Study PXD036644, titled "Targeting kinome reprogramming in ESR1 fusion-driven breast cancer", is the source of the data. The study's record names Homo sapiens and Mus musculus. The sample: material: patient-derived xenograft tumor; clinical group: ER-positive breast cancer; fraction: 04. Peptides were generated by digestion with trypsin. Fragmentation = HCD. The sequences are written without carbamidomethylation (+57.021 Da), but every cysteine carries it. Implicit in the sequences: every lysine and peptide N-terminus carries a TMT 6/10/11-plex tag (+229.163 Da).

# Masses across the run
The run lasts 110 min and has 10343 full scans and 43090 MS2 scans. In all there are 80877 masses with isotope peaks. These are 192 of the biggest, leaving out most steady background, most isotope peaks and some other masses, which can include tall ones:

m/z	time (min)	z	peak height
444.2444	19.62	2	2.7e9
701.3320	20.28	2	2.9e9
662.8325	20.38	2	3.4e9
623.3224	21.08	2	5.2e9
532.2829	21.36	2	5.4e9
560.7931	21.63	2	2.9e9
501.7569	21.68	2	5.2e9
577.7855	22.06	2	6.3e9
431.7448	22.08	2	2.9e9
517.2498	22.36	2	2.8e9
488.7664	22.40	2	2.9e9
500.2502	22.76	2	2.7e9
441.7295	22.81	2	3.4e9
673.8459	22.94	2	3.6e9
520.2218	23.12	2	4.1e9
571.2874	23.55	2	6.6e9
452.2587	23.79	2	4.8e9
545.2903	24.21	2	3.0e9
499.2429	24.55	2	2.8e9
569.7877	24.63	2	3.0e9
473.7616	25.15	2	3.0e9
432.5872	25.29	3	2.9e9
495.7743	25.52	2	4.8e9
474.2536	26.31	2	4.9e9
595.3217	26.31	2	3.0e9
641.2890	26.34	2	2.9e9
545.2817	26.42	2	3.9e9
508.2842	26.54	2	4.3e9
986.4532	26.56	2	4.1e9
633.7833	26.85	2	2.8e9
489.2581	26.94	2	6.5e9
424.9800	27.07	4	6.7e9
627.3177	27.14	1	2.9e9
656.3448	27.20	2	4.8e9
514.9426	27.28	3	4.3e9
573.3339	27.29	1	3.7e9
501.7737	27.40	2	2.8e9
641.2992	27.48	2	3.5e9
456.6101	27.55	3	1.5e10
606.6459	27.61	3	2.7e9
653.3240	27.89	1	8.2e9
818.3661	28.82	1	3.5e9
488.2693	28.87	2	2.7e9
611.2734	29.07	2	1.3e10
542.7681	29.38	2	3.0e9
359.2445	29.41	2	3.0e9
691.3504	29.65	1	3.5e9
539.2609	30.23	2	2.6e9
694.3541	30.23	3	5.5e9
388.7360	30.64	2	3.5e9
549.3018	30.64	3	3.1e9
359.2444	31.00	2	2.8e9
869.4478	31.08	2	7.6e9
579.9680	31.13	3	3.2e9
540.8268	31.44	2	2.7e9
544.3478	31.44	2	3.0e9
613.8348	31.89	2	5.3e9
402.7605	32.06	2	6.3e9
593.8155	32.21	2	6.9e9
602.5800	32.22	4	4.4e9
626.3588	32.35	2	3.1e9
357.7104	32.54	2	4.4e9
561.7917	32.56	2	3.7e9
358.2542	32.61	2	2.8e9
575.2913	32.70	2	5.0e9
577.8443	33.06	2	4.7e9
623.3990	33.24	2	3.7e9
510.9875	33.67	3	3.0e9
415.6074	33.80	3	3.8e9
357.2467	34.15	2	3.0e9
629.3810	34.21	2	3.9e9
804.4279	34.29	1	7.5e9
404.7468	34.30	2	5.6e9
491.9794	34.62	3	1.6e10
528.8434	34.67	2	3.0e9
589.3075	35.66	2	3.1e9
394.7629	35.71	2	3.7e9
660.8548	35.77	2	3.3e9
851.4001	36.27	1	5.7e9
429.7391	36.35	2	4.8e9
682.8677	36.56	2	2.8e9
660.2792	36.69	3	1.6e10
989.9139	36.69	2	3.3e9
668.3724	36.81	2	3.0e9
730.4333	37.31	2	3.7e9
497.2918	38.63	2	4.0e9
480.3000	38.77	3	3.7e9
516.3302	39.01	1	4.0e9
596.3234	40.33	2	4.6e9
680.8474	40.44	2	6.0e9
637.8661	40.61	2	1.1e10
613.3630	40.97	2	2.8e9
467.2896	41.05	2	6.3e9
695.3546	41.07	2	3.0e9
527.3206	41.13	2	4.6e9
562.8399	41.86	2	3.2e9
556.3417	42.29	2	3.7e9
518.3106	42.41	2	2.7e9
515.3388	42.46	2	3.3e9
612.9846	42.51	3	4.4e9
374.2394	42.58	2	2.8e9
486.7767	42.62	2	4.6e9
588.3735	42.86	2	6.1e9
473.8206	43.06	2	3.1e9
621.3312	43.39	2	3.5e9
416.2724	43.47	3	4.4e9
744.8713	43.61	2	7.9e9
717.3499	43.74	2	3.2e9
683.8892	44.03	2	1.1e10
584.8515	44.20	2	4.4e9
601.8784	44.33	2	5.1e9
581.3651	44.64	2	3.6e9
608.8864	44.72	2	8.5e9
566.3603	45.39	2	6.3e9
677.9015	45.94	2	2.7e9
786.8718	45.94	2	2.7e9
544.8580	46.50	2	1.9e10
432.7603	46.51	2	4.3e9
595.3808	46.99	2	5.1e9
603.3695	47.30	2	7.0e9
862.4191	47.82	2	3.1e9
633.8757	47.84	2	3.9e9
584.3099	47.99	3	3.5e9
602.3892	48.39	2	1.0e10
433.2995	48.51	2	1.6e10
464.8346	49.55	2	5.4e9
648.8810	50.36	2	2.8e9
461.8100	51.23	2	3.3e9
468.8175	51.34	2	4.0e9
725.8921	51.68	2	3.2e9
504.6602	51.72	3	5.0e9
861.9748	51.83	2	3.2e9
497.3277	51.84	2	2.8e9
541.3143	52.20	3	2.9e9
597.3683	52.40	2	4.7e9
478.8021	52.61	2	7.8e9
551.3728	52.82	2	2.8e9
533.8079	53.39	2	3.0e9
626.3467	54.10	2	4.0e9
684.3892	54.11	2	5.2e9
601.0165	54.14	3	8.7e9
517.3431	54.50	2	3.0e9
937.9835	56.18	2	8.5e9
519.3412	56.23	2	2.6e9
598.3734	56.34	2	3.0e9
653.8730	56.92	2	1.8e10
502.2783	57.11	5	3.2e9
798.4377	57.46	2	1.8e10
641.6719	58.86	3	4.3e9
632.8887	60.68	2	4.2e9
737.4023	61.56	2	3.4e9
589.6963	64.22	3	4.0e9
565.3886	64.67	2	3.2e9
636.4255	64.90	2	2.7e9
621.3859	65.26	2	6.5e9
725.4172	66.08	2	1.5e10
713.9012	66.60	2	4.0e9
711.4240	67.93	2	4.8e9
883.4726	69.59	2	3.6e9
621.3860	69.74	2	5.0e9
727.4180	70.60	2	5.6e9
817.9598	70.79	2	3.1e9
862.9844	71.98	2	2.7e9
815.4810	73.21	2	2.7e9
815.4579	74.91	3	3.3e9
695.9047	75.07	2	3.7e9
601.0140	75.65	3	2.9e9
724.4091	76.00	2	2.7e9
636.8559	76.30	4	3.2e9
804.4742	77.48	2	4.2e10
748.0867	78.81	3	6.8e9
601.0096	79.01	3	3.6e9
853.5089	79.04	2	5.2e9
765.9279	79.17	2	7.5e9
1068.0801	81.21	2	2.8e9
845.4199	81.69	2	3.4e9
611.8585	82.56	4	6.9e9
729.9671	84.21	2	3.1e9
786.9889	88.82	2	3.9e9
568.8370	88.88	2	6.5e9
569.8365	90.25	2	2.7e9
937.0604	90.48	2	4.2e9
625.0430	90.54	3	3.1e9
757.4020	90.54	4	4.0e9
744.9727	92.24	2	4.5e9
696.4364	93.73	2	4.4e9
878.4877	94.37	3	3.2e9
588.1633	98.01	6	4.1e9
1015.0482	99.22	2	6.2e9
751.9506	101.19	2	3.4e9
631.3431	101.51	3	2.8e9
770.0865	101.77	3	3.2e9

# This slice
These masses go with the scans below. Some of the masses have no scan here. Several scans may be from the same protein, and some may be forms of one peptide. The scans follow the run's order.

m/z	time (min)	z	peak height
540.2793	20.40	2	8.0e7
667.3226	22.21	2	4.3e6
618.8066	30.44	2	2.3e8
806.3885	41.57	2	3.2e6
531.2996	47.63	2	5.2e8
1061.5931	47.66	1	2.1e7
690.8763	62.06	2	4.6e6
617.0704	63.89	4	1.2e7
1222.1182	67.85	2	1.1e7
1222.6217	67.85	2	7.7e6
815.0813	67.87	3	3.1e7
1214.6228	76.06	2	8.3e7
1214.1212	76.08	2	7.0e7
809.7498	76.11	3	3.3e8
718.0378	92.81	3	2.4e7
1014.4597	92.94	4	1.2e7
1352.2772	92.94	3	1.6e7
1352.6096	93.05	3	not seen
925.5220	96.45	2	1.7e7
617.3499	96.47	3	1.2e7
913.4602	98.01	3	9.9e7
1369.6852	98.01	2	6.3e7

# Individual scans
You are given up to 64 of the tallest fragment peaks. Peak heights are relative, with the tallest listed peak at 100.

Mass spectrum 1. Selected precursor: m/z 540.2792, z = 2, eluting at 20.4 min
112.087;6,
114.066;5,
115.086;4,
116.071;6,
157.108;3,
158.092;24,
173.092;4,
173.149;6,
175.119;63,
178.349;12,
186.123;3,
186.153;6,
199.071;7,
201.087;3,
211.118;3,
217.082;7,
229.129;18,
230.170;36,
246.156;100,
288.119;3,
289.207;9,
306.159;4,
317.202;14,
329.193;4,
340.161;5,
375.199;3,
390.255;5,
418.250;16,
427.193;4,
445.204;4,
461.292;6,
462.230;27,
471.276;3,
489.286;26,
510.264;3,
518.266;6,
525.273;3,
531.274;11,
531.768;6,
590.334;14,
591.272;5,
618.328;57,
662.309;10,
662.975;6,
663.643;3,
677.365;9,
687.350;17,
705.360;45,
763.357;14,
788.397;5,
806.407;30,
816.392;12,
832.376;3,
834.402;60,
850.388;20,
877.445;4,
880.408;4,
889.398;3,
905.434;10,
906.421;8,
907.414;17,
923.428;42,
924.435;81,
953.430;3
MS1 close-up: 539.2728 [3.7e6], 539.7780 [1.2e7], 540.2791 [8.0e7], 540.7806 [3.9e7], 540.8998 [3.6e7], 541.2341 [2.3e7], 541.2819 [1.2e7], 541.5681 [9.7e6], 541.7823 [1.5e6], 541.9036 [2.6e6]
Best candidate: TSAESEAR
Confidence: 20%
Could also be: STASEEAR [15%]; TSASEEAR [15%]; something else [50%]
Ion assignments under the best match:
112.087,imm. R-NH3
157.108,y1-H2O
158.092,y1-NH3
173.092,internal AE-CO
175.119,y1
199.071,internal ES-H2O
201.087,internal AE
217.082,internal ES
229.129,y2-NH3
230.170,cleaved tag
246.156,y2
288.119,internal SAE
375.199,y3
390.255,a2
418.250,b2
445.204,y4-NH3
461.292,a3
462.230,y4
471.276,b3-H2O
489.286,b3
531.274,p-H2O++
531.768,p-NH3++
590.334,a4
591.272,y5
618.328,b4
662.309,y6
677.365,a5
687.350,b5-H2O
705.360,b5
806.407,a6
816.392,b6-H2O
834.402,b6
877.445,a7
905.434,b7

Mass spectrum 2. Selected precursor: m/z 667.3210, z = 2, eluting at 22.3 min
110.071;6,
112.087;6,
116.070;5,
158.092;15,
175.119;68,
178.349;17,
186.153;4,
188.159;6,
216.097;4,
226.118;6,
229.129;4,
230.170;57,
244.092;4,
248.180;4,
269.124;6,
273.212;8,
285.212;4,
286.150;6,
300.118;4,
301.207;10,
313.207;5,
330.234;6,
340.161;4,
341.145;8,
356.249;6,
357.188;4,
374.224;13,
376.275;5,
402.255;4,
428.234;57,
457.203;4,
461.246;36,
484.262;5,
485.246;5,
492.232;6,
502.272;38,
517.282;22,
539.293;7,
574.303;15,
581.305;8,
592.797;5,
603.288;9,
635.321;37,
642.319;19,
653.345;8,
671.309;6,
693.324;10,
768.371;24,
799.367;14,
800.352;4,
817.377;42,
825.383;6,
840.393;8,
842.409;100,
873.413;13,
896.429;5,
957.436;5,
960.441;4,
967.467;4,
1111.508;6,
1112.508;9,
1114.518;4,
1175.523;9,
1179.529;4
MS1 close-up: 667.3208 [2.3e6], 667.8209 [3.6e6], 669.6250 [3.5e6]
Best candidate: M(+15.99)DPQDQAQR
Confidence: 99%
Ion assignments:
112.087,imm. R-NH3
158.092,y1-NH3
175.119,y1
230.170,cleaved tag
286.150,y2-NH3
341.145,internal DPQ
357.188,y3-NH3
428.234,b2-CH4SO
484.262,y4-H2O
485.246,y4-NH3
492.232,b2
502.272,y4
635.321,p-CH4SO++
653.345,b4-CH4SO
768.371,b5-CH4SO
825.383,y7-NH3
842.409,y7
896.429,b6-CH4SO
957.436,y8
967.467,b7-CH4SO

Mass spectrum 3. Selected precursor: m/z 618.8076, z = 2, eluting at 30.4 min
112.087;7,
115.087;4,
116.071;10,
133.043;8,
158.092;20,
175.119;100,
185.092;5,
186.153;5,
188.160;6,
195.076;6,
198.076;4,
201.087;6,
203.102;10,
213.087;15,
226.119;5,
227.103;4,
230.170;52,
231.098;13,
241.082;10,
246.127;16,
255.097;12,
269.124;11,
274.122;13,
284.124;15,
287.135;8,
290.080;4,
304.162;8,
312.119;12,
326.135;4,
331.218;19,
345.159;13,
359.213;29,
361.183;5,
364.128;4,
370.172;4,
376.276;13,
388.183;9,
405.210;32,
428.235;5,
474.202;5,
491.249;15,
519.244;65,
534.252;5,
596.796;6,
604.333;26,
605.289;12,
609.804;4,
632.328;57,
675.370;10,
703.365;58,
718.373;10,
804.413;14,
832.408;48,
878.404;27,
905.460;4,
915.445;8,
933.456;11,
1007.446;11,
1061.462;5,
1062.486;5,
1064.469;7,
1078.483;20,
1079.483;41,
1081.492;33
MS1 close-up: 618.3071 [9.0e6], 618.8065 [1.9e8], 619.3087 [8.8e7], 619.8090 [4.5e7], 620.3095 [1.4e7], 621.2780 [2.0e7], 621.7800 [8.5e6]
Best candidate: ECLAETER
Confidence: 99%
Ion assignments:
112.087,imm. R-NH3
133.043,imm. C(cam)
158.092,y1-NH3
175.119,y1
201.087,internal AE
203.102,internal ET-CO
213.087,internal ET-H2O
230.170,cleaved tag
231.098,internal ET
246.127,internal CL-CO
274.122,internal CL
287.135,y2-NH3
304.162,y2
331.218,a1
345.159,internal CLA
359.213,b1
388.183,y3-NH3
405.210,y3
474.202,internal CLAE
491.249,a2
519.244,b2
534.252,y4
604.333,a3
605.289,y5
609.804,p-H2O++
632.328,b3
675.370,a4
703.365,b4
718.373,y6
804.413,a5
832.408,b5
878.404,y7
905.460,a6
915.445,b6-H2O
933.456,b6

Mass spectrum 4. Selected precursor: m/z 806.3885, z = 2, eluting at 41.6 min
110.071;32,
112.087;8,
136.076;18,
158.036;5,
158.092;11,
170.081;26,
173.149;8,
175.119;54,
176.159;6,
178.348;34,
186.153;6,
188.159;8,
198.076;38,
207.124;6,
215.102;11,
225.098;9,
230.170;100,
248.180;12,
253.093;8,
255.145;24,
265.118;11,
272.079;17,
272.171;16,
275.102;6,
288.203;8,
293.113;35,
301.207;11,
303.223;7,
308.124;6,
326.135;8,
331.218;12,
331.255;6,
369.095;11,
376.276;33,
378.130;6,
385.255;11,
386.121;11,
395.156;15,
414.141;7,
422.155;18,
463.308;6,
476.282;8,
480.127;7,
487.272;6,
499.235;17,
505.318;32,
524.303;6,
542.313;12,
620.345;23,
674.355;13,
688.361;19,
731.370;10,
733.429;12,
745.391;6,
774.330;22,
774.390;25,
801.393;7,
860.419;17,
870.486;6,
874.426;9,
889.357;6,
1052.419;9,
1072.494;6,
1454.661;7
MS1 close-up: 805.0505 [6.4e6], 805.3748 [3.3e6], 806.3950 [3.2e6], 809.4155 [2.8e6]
Best candidate: TVEDADM(+15.99)ELTSR
Confidence: 90%
Ion assignments:
112.087,imm. R-NH3
158.092,y1-NH3
175.119,y1
230.170,cleaved tag
303.223,a1
331.218,b1
476.282,y4
674.355,b4
688.361,y6-CH4SO
745.391,b5
774.390,p-CH4SO++
860.419,b6
874.426,y8-CH4SO
1072.494,b8-CH4SO

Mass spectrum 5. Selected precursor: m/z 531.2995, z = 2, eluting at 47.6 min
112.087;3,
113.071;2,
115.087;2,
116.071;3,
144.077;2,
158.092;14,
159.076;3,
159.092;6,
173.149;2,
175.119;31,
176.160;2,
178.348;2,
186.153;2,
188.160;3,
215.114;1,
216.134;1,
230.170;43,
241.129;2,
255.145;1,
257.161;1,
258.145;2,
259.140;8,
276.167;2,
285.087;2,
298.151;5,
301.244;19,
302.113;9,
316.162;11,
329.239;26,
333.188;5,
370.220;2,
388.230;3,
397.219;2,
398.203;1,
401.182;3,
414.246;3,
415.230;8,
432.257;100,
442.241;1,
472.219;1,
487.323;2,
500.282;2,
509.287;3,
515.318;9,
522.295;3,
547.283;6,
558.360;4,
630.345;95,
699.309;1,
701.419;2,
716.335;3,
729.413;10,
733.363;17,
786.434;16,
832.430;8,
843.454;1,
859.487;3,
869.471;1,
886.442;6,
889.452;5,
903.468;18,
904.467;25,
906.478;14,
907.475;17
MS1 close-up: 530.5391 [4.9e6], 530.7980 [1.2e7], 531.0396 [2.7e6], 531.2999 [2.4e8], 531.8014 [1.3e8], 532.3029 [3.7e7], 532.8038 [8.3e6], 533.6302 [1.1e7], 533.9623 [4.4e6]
Best candidate: VWDVGTR
Confidence: 99%
Ion assignments:
112.087,imm. R-NH3
158.092,y1-NH3
159.076,internal GT
159.092,imm. W
175.119,y1
230.170,cleaved tag
258.145,internal VGT
259.140,y2-NH3
276.167,y2
301.244,a1
302.113,internal WD
316.162,y3-NH3
329.239,b1
333.188,y3
401.182,internal WDV
414.246,y4-H2O
415.230,y4-NH3
432.257,y4
487.323,a2
515.318,b2
522.295,p-H2O++
547.283,y5
630.345,b3
701.419,a4
716.335,y6-NH3
729.413,b4
733.363,y6
786.434,b5
869.471,b6-H2O

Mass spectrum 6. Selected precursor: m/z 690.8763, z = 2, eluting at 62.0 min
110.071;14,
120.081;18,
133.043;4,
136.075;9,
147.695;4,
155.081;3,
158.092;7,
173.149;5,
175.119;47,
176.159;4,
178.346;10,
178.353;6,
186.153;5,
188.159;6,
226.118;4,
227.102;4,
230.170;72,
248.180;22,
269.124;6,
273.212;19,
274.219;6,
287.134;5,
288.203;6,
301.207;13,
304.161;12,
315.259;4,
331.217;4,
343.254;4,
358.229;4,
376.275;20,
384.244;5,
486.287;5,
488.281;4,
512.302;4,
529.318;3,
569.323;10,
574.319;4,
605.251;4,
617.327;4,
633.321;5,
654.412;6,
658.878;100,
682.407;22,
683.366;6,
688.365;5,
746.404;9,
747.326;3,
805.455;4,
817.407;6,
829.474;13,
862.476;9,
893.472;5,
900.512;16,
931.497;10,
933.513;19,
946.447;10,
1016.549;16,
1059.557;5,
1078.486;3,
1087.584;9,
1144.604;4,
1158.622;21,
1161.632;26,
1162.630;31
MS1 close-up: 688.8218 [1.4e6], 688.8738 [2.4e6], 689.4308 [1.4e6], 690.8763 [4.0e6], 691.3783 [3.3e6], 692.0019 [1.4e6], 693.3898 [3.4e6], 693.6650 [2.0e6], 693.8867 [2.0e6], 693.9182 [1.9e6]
Best candidate: AM(+15.99)AGGLFAIER
Confidence: 99%
Ion assignments:
120.081,imm. F
158.092,y1-NH3
175.119,y1
230.170,cleaved tag
273.212,a1
287.134,y2-NH3
301.207,b1
304.161,y2
384.244,b2-CH4SO
488.281,y4
512.302,b4-CH4SO
569.323,b5-CH4SO
633.321,b5
658.878,p-CH4SO++
682.407,b6-CH4SO
746.404,b6
805.455,y7
829.474,b7-CH4SO
862.476,y8
893.472,b7
900.512,b8-CH4SO
933.513,y9
1016.549,y10-CH4SO

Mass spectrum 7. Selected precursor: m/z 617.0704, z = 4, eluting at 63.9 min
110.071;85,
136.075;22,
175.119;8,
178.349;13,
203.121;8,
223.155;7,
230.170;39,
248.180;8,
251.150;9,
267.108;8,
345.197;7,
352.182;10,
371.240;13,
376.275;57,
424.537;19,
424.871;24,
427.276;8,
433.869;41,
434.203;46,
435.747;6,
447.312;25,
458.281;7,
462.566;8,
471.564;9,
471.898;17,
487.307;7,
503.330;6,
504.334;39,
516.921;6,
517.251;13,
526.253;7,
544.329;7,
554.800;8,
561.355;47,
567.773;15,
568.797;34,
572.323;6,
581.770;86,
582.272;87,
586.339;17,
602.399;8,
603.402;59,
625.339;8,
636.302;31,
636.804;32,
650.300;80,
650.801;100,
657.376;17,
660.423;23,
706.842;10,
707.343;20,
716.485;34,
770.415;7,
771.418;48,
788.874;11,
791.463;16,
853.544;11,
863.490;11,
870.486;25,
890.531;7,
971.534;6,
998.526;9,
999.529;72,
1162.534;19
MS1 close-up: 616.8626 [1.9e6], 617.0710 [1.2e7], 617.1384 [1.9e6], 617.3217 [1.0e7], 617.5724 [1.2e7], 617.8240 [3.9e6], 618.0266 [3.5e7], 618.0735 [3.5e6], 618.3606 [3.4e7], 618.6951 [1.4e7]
Best candidate: DRSDCLGEHLYVMVNAK
Confidence: 99%
Ion assignments:
110.071,imm. H
136.075,imm. Y
230.170,cleaved tag
251.150,b2++
345.197,b1
352.182,b4++
376.275,y1
433.869,b9+++
434.203,b9+++ isotope
447.312,y2
471.564,b10+++
517.251,b7++
544.329,y3-NH3
561.355,y3
581.770,b8++
582.272,b8++ isotope
650.300,b9++
650.801,b9++ isotope
660.423,y4
706.842,b10++
791.463,y5
890.531,y6
1162.534,b8
Another precursor seems to contribute: DLQANVEHLVQK, charge 3, m/z 618.03; its peaks: b2 458.281, y2 504.334, b3 586.339, y3 603.402, b4 657.376, y4 716.485, b5 771.418, y5 853.544, b6 870.486, b7 999.529

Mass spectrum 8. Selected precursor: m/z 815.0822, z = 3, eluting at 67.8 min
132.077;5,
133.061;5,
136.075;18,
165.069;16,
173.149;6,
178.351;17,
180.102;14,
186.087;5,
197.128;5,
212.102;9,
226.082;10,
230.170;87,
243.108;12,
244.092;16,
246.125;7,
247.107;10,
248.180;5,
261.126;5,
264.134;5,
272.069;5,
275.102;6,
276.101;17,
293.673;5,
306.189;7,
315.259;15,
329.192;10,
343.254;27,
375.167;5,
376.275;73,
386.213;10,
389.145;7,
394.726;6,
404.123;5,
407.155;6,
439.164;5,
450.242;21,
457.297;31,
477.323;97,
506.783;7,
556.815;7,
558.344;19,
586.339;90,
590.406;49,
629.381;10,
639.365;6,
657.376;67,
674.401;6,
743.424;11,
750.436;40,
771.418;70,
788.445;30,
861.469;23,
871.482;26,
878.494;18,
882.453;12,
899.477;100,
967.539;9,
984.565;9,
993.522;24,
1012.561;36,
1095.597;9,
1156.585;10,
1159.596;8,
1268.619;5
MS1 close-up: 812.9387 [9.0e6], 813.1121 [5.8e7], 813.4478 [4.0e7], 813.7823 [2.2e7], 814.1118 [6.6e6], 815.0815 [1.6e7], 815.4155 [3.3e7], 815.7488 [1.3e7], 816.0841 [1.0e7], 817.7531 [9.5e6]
Best candidate: INEANQLM(+15.99)QYDQCLTK
Confidence: 99%
Ion assignments:
136.075,imm. Y
186.087,internal AN
226.082,internal NE-H2O
230.170,cleaved tag
243.108,internal NQ
244.092,internal NE
261.126,internal LM(+15.99)
276.101,internal M(+15.99)Q
315.259,a1
343.254,b1
375.167,internal CLT
376.275,y1
404.123,internal DQC
407.155,internal QYD
439.164,internal M(+15.99)QY
457.297,b2
477.323,y2
558.344,a3
586.339,b3
590.406,y3
629.381,a4
639.365,b4-H2O
657.376,b4
743.424,a5
750.436,y4
771.418,b5
861.469,y5-NH3
871.482,a6
878.494,y5
882.453,b6-NH3
899.477,b6
984.565,a7
993.522,y6
1012.561,b7
1095.597,b8-CH4SO
1156.585,y7
1159.596,b8

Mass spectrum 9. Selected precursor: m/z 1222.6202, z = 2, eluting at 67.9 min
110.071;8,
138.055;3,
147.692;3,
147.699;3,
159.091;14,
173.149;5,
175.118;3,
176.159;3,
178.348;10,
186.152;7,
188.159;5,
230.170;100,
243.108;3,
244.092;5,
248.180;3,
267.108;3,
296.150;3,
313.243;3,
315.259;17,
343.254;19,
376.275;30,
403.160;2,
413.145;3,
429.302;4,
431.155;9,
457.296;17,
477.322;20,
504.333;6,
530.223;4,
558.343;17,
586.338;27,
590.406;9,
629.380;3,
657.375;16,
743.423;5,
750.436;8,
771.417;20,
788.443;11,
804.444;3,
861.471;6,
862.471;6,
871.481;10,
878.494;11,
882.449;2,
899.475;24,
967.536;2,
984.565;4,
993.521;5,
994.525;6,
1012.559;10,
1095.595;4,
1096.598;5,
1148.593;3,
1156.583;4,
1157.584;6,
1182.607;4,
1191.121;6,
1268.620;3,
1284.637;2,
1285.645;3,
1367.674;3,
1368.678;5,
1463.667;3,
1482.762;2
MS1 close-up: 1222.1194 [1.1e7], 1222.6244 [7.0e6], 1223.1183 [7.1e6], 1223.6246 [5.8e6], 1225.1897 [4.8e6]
Best candidate: INEANQLM(+15.99)QYDQCLTK via the M+1 peak
Confidence: 99%
Ion assignments:
230.170,cleaved tag
243.108,internal NQ
244.092,internal NE
315.259,a1
343.254,b1
376.275,y1
429.302,a2
457.296,b2
477.322,y2
558.343,a3
586.338,b3
590.406,y3
629.380,a4
657.375,b4
743.423,a5
750.436,y4
771.417,b5
861.471,y5-NH3
862.471,y5-NH3 isotope
871.481,a6
878.494,y5
882.449,b6-NH3
899.475,b6
984.565,a7
993.521,y6
994.525,y6 isotope
1012.559,b7
1095.595,b8-CH4SO
1096.598,b8-CH4SO isotope
1156.583,y7
1157.584,y7 isotope
1284.637,y8
1285.645,y8 isotope
1367.674,y9-CH4SO
1368.678,y9-CH4SO isotope

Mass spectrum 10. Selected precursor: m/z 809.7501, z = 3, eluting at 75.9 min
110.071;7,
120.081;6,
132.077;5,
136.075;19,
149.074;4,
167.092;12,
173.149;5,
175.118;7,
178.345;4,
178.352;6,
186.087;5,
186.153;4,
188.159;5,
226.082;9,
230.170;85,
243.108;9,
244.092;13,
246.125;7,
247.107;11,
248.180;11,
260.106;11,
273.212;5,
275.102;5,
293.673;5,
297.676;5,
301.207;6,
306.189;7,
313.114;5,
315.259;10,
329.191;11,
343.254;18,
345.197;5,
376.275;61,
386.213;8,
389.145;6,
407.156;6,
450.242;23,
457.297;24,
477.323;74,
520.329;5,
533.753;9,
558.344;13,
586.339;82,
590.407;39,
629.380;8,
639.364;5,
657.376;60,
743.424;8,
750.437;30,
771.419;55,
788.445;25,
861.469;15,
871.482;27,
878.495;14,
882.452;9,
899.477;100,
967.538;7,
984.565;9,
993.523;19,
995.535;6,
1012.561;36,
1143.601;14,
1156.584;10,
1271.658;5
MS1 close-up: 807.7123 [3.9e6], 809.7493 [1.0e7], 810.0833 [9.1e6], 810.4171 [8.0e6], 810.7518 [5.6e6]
Relative to scan 8, the neutral mass is about 16.00 Da lighter. Recurring here: that scan's b7, y1, y2, y3, y4, y5, y6 and y7. Moved by the same mass: that scan's b8 to 1143.601.
Best candidate: INEANQLMQYDQCLTK
Confidence: 99%
Ion assignments:
136.075,imm. Y
186.087,internal AN
226.082,internal NE-H2O
230.170,cleaved tag
243.108,internal NQ
244.092,internal NE
260.106,internal MQ
315.259,a1
343.254,b1
376.275,y1
407.156,internal QYD
457.297,b2
477.323,y2
558.344,a3
586.339,b3
590.407,y3
629.380,a4
639.364,b4-H2O
657.376,b4
743.424,a5
750.437,y4
771.419,b5
861.469,y5-NH3
871.482,a6
878.495,y5
882.452,b6-NH3
899.477,b6
984.565,a7
993.523,y6
995.535,b7-NH3
1012.561,b7
1143.601,b8
1156.584,y7
1271.658,b9

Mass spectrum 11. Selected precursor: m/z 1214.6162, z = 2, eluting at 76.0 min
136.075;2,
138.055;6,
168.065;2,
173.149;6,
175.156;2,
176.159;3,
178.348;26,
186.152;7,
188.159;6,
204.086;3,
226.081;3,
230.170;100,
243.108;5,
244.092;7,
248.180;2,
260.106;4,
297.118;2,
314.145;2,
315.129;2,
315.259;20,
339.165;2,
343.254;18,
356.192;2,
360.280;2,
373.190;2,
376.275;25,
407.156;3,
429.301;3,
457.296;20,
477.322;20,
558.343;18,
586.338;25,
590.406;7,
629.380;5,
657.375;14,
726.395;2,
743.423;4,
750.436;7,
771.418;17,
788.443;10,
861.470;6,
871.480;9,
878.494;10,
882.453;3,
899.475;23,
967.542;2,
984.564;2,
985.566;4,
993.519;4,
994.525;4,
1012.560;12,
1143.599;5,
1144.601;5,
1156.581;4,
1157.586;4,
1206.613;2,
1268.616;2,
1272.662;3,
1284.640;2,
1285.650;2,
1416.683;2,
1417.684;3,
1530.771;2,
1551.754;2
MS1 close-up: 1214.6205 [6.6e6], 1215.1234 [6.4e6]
Best candidate: INEANQLMQ(+0.98)YDQCLTK
Confidence: 50%
Could also be: INEANQLMQYDQCLTK via the M+1 peak [45%]
Ion assignments under the best match:
136.075,imm. Y
226.081,internal NE-H2O
230.170,cleaved tag
243.108,internal NQ
244.092,internal NE
297.118,internal NEA-H2O
314.145,internal ANQ
315.129,internal NEA
315.259,a1
343.254,b1
356.192,internal NQL
373.190,internal QLM
376.275,y1
407.156,internal YDQ
429.301,a2
457.296,b2
477.322,y2
558.343,a3
586.338,b3
590.406,y3
629.380,a4
657.375,b4
743.423,a5
750.436,y4
771.418,b5
861.470,y5-NH3
871.480,a6
878.494,y5
882.453,b6-NH3
899.475,b6
984.564,a7
993.519,y6
994.525,y6 isotope
1012.560,b7
1143.599,b8
1144.601,b8 isotope
1156.581,y7
1157.586,y7 isotope
1417.684,b10-H2O

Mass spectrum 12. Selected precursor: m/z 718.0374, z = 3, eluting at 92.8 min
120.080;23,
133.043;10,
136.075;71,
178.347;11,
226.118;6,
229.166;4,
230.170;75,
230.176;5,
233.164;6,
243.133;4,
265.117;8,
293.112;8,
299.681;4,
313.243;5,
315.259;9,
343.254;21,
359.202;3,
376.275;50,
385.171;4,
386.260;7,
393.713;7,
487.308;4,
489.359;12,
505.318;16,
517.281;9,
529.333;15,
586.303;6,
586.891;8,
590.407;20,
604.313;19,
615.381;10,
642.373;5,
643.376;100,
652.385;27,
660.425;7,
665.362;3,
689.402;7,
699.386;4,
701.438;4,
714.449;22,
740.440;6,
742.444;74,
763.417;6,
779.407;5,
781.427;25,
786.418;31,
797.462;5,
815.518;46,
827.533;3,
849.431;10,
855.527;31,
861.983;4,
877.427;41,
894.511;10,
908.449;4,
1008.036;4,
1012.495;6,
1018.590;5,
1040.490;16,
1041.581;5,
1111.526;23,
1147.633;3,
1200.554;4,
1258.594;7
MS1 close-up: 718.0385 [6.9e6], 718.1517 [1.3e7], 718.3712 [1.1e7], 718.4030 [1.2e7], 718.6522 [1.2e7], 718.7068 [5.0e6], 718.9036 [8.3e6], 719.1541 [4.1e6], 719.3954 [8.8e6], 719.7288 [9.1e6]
Best candidate: TGESLCYAFIEFEK
Confidence: 99%
Ion assignments:
120.080,imm. F
133.043,imm. C(cam)
136.075,imm. Y
230.170,cleaved tag
376.275,y1
487.308,y2-H2O
505.318,y2
517.281,b3
586.303,b4-H2O
604.313,b4
652.385,y3
699.386,b5-H2O
763.417,y4-H2O
781.427,y4
849.431,a6
877.427,b6
894.511,y5
1012.495,a7
1040.490,b7
1041.581,y6
1111.526,b8
1258.594,b9

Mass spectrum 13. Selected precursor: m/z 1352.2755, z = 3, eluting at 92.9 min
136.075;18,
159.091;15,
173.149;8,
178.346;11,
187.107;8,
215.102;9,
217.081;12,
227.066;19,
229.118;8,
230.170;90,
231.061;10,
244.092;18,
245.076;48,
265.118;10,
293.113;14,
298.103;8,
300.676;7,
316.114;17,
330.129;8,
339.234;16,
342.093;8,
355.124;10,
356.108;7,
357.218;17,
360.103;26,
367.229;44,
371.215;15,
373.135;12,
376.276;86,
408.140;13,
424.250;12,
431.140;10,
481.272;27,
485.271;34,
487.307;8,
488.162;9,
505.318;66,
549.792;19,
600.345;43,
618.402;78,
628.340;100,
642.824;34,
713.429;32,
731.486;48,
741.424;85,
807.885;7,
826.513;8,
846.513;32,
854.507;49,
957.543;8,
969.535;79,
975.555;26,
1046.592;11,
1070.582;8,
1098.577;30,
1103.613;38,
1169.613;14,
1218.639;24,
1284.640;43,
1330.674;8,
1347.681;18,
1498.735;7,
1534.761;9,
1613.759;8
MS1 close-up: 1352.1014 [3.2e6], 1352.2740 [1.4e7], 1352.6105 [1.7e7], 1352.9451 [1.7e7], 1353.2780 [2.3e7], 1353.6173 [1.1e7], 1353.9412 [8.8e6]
Best candidate: HGGFILDEADVDDEYEDEDQWEDGAEDILEK
Confidence: 99%
Ion assignments:
136.075,imm. Y
159.091,imm. W
187.107,internal DV-CO
215.102,internal DV
217.081,internal DE-CO
227.066,internal DE-H2O
229.118,internal LD
230.170,cleaved tag
231.061,internal DD
244.092,internal DQ
245.076,internal DE
265.118,internal EY-CO
293.113,internal EY
298.103,internal DEA-H2O
316.114,internal DEA
330.129,internal DVD
339.234,a1
342.093,internal DDE-H2O
355.124,internal EDQ-H2O
360.103,internal DDE
367.229,b1
371.215,b5++
373.135,internal EDQ
376.276,y1
408.140,internal DEY
424.250,b2
431.140,internal DEAD
481.272,b3
485.271,b7++
487.307,y2-H2O
488.162,internal DEDQ
505.318,y2
549.792,b8++
600.345,a4
618.402,y3
628.340,b4
642.824,b10++
713.429,a5
731.486,y4
741.424,b5
826.513,a6
846.513,y5
854.507,b6
957.543,y6-H2O
969.535,b7
975.555,y6
1046.592,y7
1070.582,a8
1098.577,b8
1103.613,y8
1169.613,b9
1218.639,y9
1284.640,b10
1347.681,y10
1498.735,b12
1613.759,b13

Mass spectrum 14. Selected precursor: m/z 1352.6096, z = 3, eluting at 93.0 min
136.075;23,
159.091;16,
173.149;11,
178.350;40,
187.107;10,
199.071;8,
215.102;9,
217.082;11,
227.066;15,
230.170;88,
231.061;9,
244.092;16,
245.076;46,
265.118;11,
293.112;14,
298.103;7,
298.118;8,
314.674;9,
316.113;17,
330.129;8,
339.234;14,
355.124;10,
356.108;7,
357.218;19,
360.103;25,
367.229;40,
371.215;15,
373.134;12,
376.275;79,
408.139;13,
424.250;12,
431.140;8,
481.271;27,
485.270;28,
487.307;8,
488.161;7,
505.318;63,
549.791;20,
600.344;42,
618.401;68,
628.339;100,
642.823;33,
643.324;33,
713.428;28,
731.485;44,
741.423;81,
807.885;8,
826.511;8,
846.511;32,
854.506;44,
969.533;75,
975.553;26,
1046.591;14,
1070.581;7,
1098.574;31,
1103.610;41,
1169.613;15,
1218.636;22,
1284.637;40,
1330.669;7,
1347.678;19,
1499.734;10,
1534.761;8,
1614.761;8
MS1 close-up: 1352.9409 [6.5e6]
Best candidate: HGGFILDEADVDDEYEDEDQWEDGAEDILEK via the M+1 peak
Confidence: 95%
Ion assignments:
136.075,imm. Y
159.091,imm. W
187.107,internal DV-CO
215.102,internal DV
217.082,internal DE-CO
227.066,internal DE-H2O
230.170,cleaved tag
231.061,internal DD
244.092,internal DQ
245.076,internal DE
265.118,internal EY-CO
293.112,internal EY
298.103,internal DEA-H2O
314.674,b4++
316.113,internal DEA
330.129,internal DVD
339.234,a1
355.124,internal EDQ-H2O
360.103,internal DDE
367.229,b1
371.215,b5++
373.134,internal EDQ
376.275,y1
408.139,internal DEY
424.250,b2
431.140,internal DEAD
481.271,b3
485.270,b7++
487.307,y2-H2O
488.161,internal DEDQ
505.318,y2
549.791,b8++
600.344,a4
618.401,y3
628.339,b4
642.823,b10++
643.324,b10++ isotope
713.428,a5
731.485,y4
741.423,b5
826.511,a6
846.511,y5
854.506,b6
969.533,b7
975.553,y6
1046.591,y7
1070.581,a8
1098.574,b8
1103.610,y8
1169.613,b9
1218.636,y9
1284.637,b10
1347.678,y10

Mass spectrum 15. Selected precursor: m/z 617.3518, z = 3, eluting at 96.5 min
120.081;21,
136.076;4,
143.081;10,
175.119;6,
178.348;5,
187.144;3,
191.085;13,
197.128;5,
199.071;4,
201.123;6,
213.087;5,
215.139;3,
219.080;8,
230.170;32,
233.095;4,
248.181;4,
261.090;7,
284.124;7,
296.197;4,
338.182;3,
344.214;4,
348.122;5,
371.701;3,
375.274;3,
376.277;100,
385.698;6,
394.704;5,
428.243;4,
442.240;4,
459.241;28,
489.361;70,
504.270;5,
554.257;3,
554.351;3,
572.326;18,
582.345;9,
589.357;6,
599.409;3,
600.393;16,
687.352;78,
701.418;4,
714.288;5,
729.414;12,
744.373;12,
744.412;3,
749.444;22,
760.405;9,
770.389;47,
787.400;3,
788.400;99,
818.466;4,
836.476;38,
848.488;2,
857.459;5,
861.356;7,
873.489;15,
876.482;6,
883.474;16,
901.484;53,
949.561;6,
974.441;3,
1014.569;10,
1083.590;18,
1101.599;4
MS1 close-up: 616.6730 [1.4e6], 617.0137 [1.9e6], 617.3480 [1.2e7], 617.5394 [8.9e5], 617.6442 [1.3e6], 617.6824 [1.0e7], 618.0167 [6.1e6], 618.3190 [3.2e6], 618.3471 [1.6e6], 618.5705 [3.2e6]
Best candidate: NDLDTLLSMEIK
Confidence: 90%
Ion assignments:
187.144,internal TL-CO
191.085,internal SM-CO
197.128,internal TL-H2O
201.123,internal LS
215.139,internal TL
219.080,internal SM
230.170,cleaved tag
233.095,internal ME-CO
261.090,internal ME
344.214,b1
348.122,internal SME
376.277,y1
459.241,b2
489.361,y2
572.326,b3
582.345,y8++
600.393,y3-H2O
687.352,b4
749.444,y4
760.405,a5
770.389,b5-H2O
788.400,b5
818.466,y5-H2O
836.476,y5
873.489,a6
883.474,b6-H2O
901.484,b6
949.561,y6
1014.569,b7
1083.590,b8-H2O
1101.599,b8

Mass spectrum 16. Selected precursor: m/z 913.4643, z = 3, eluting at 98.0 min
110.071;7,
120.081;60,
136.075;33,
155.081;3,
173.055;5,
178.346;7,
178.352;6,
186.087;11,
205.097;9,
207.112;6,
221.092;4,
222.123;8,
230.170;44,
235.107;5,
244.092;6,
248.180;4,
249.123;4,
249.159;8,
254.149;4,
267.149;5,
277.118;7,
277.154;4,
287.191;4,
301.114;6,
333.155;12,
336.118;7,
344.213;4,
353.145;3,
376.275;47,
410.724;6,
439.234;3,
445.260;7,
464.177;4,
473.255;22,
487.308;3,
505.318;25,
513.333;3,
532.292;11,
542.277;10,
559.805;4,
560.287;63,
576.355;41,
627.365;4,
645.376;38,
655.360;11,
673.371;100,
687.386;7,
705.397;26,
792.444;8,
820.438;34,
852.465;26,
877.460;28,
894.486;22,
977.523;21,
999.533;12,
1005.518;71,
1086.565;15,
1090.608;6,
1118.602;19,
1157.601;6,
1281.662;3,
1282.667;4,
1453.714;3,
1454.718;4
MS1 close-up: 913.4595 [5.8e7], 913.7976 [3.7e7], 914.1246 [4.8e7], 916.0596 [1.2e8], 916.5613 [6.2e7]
Best candidate: GGESIFGQLYGDQASFFEAEK
Confidence: 99%
Ion assignments:
120.081,imm. F
136.075,imm. Y
173.055,internal GD
186.087,internal GQ
205.097,internal FG
207.112,internal SF-CO
221.092,internal YG
230.170,cleaved tag
235.107,internal SF
244.092,internal DQ
249.123,internal FE-CO
249.159,internal LY-CO
277.118,internal FE
277.154,internal LY
287.191,b1
301.114,internal GDQ
333.155,internal FGQ
336.118,internal YGD
344.213,b2
376.275,y1
445.260,a3
464.177,internal YGDQ
473.255,b3
487.308,y2-H2O
505.318,y2
532.292,a4
542.277,b4-H2O
560.287,b4
576.355,y3
645.376,a5
655.360,b5-H2O
673.371,b5
687.386,y4-H2O
705.397,y4
792.444,a6
820.438,b6
852.465,y5
877.460,b7
977.523,a8
999.533,y6
1005.518,b8
1086.565,y7
1090.608,a9
1118.602,b9
1157.601,y8
1281.662,b10
1282.667,b10 isotope
1453.714,b12
1454.718,b12 isotope

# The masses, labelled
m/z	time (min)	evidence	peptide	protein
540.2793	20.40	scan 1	TSAESEAR (only a guess)	-
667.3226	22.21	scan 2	M(+15.99)DPQDQAQR	ELMO1
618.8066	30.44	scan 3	ECLAETER	CDK2AP1 (or a close relative)
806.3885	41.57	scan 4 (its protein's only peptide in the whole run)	TVEDADM(+15.99)ELTSR	ANAPC5 (rests on one peptide)
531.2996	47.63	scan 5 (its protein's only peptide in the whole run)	VWDVGTR	SKIC8 (rests on one peptide)
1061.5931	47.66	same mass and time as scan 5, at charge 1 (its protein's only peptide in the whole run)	VWDVGTR	SKIC8 (rests on one peptide)
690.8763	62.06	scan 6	AM(+15.99)AGGLFAIER	GALNT7
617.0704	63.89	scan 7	DRSDCLGEHLYVMVNAK	CLNS1A
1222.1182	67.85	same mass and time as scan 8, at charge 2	INEANQLM(+15.99)QYDQCLTK	GALNT7
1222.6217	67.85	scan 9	INEANQLM(+15.99)QYDQCLTK via the M+1 peak	GALNT7
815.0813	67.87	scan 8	INEANQLM(+15.99)QYDQCLTK	GALNT7
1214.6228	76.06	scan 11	INEANQLMQ(+0.98)YDQCLTK (uncertain)	GALNT7
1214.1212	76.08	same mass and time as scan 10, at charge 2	INEANQLMQYDQCLTK	GALNT7
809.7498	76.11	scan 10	INEANQLMQYDQCLTK	GALNT7
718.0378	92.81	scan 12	TGESLCYAFIEFEK	PPIL4
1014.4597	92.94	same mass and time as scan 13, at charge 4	HGGFILDEADVDDEYEDEDQWEDGAEDILEK	SUPT5H
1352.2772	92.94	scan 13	HGGFILDEADVDDEYEDEDQWEDGAEDILEK	SUPT5H
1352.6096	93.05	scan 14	HGGFILDEADVDDEYEDEDQWEDGAEDILEK via the M+1 peak	SUPT5H
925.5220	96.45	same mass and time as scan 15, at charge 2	NDLDTLLSMEIK	ELMO1
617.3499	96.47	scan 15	NDLDTLLSMEIK	ELMO1
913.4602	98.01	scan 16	GGESIFGQLYGDQASFFEAEK	PPIL4
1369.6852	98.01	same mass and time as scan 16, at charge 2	GGESIFGQLYGDQASFFEAEK	PPIL4

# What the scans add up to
- Scans 2 and 15: 2 peptides of Engulfment and cell motility protein 1 (ELMO1, Q92556, Homo sapiens). These scans cover residues 313-321 and 684-695 of its 727 residues.
- Scans 6, 8, 9, 10 and 11: 2 peptides of N-acetylgalactosaminyltransferase 7 (GALNT7, Q86SF2, Homo sapiens). These scans cover residues 386-396 and 573-588 of its 657 residues.
- Scans 12 and 16: 2 peptides of Peptidyl-prolyl cis-trans isomerase-like 4 (PPIL4, Q8WUA2, Homo sapiens). These scans cover residues 62-82 and 277-290 of its 492 residues.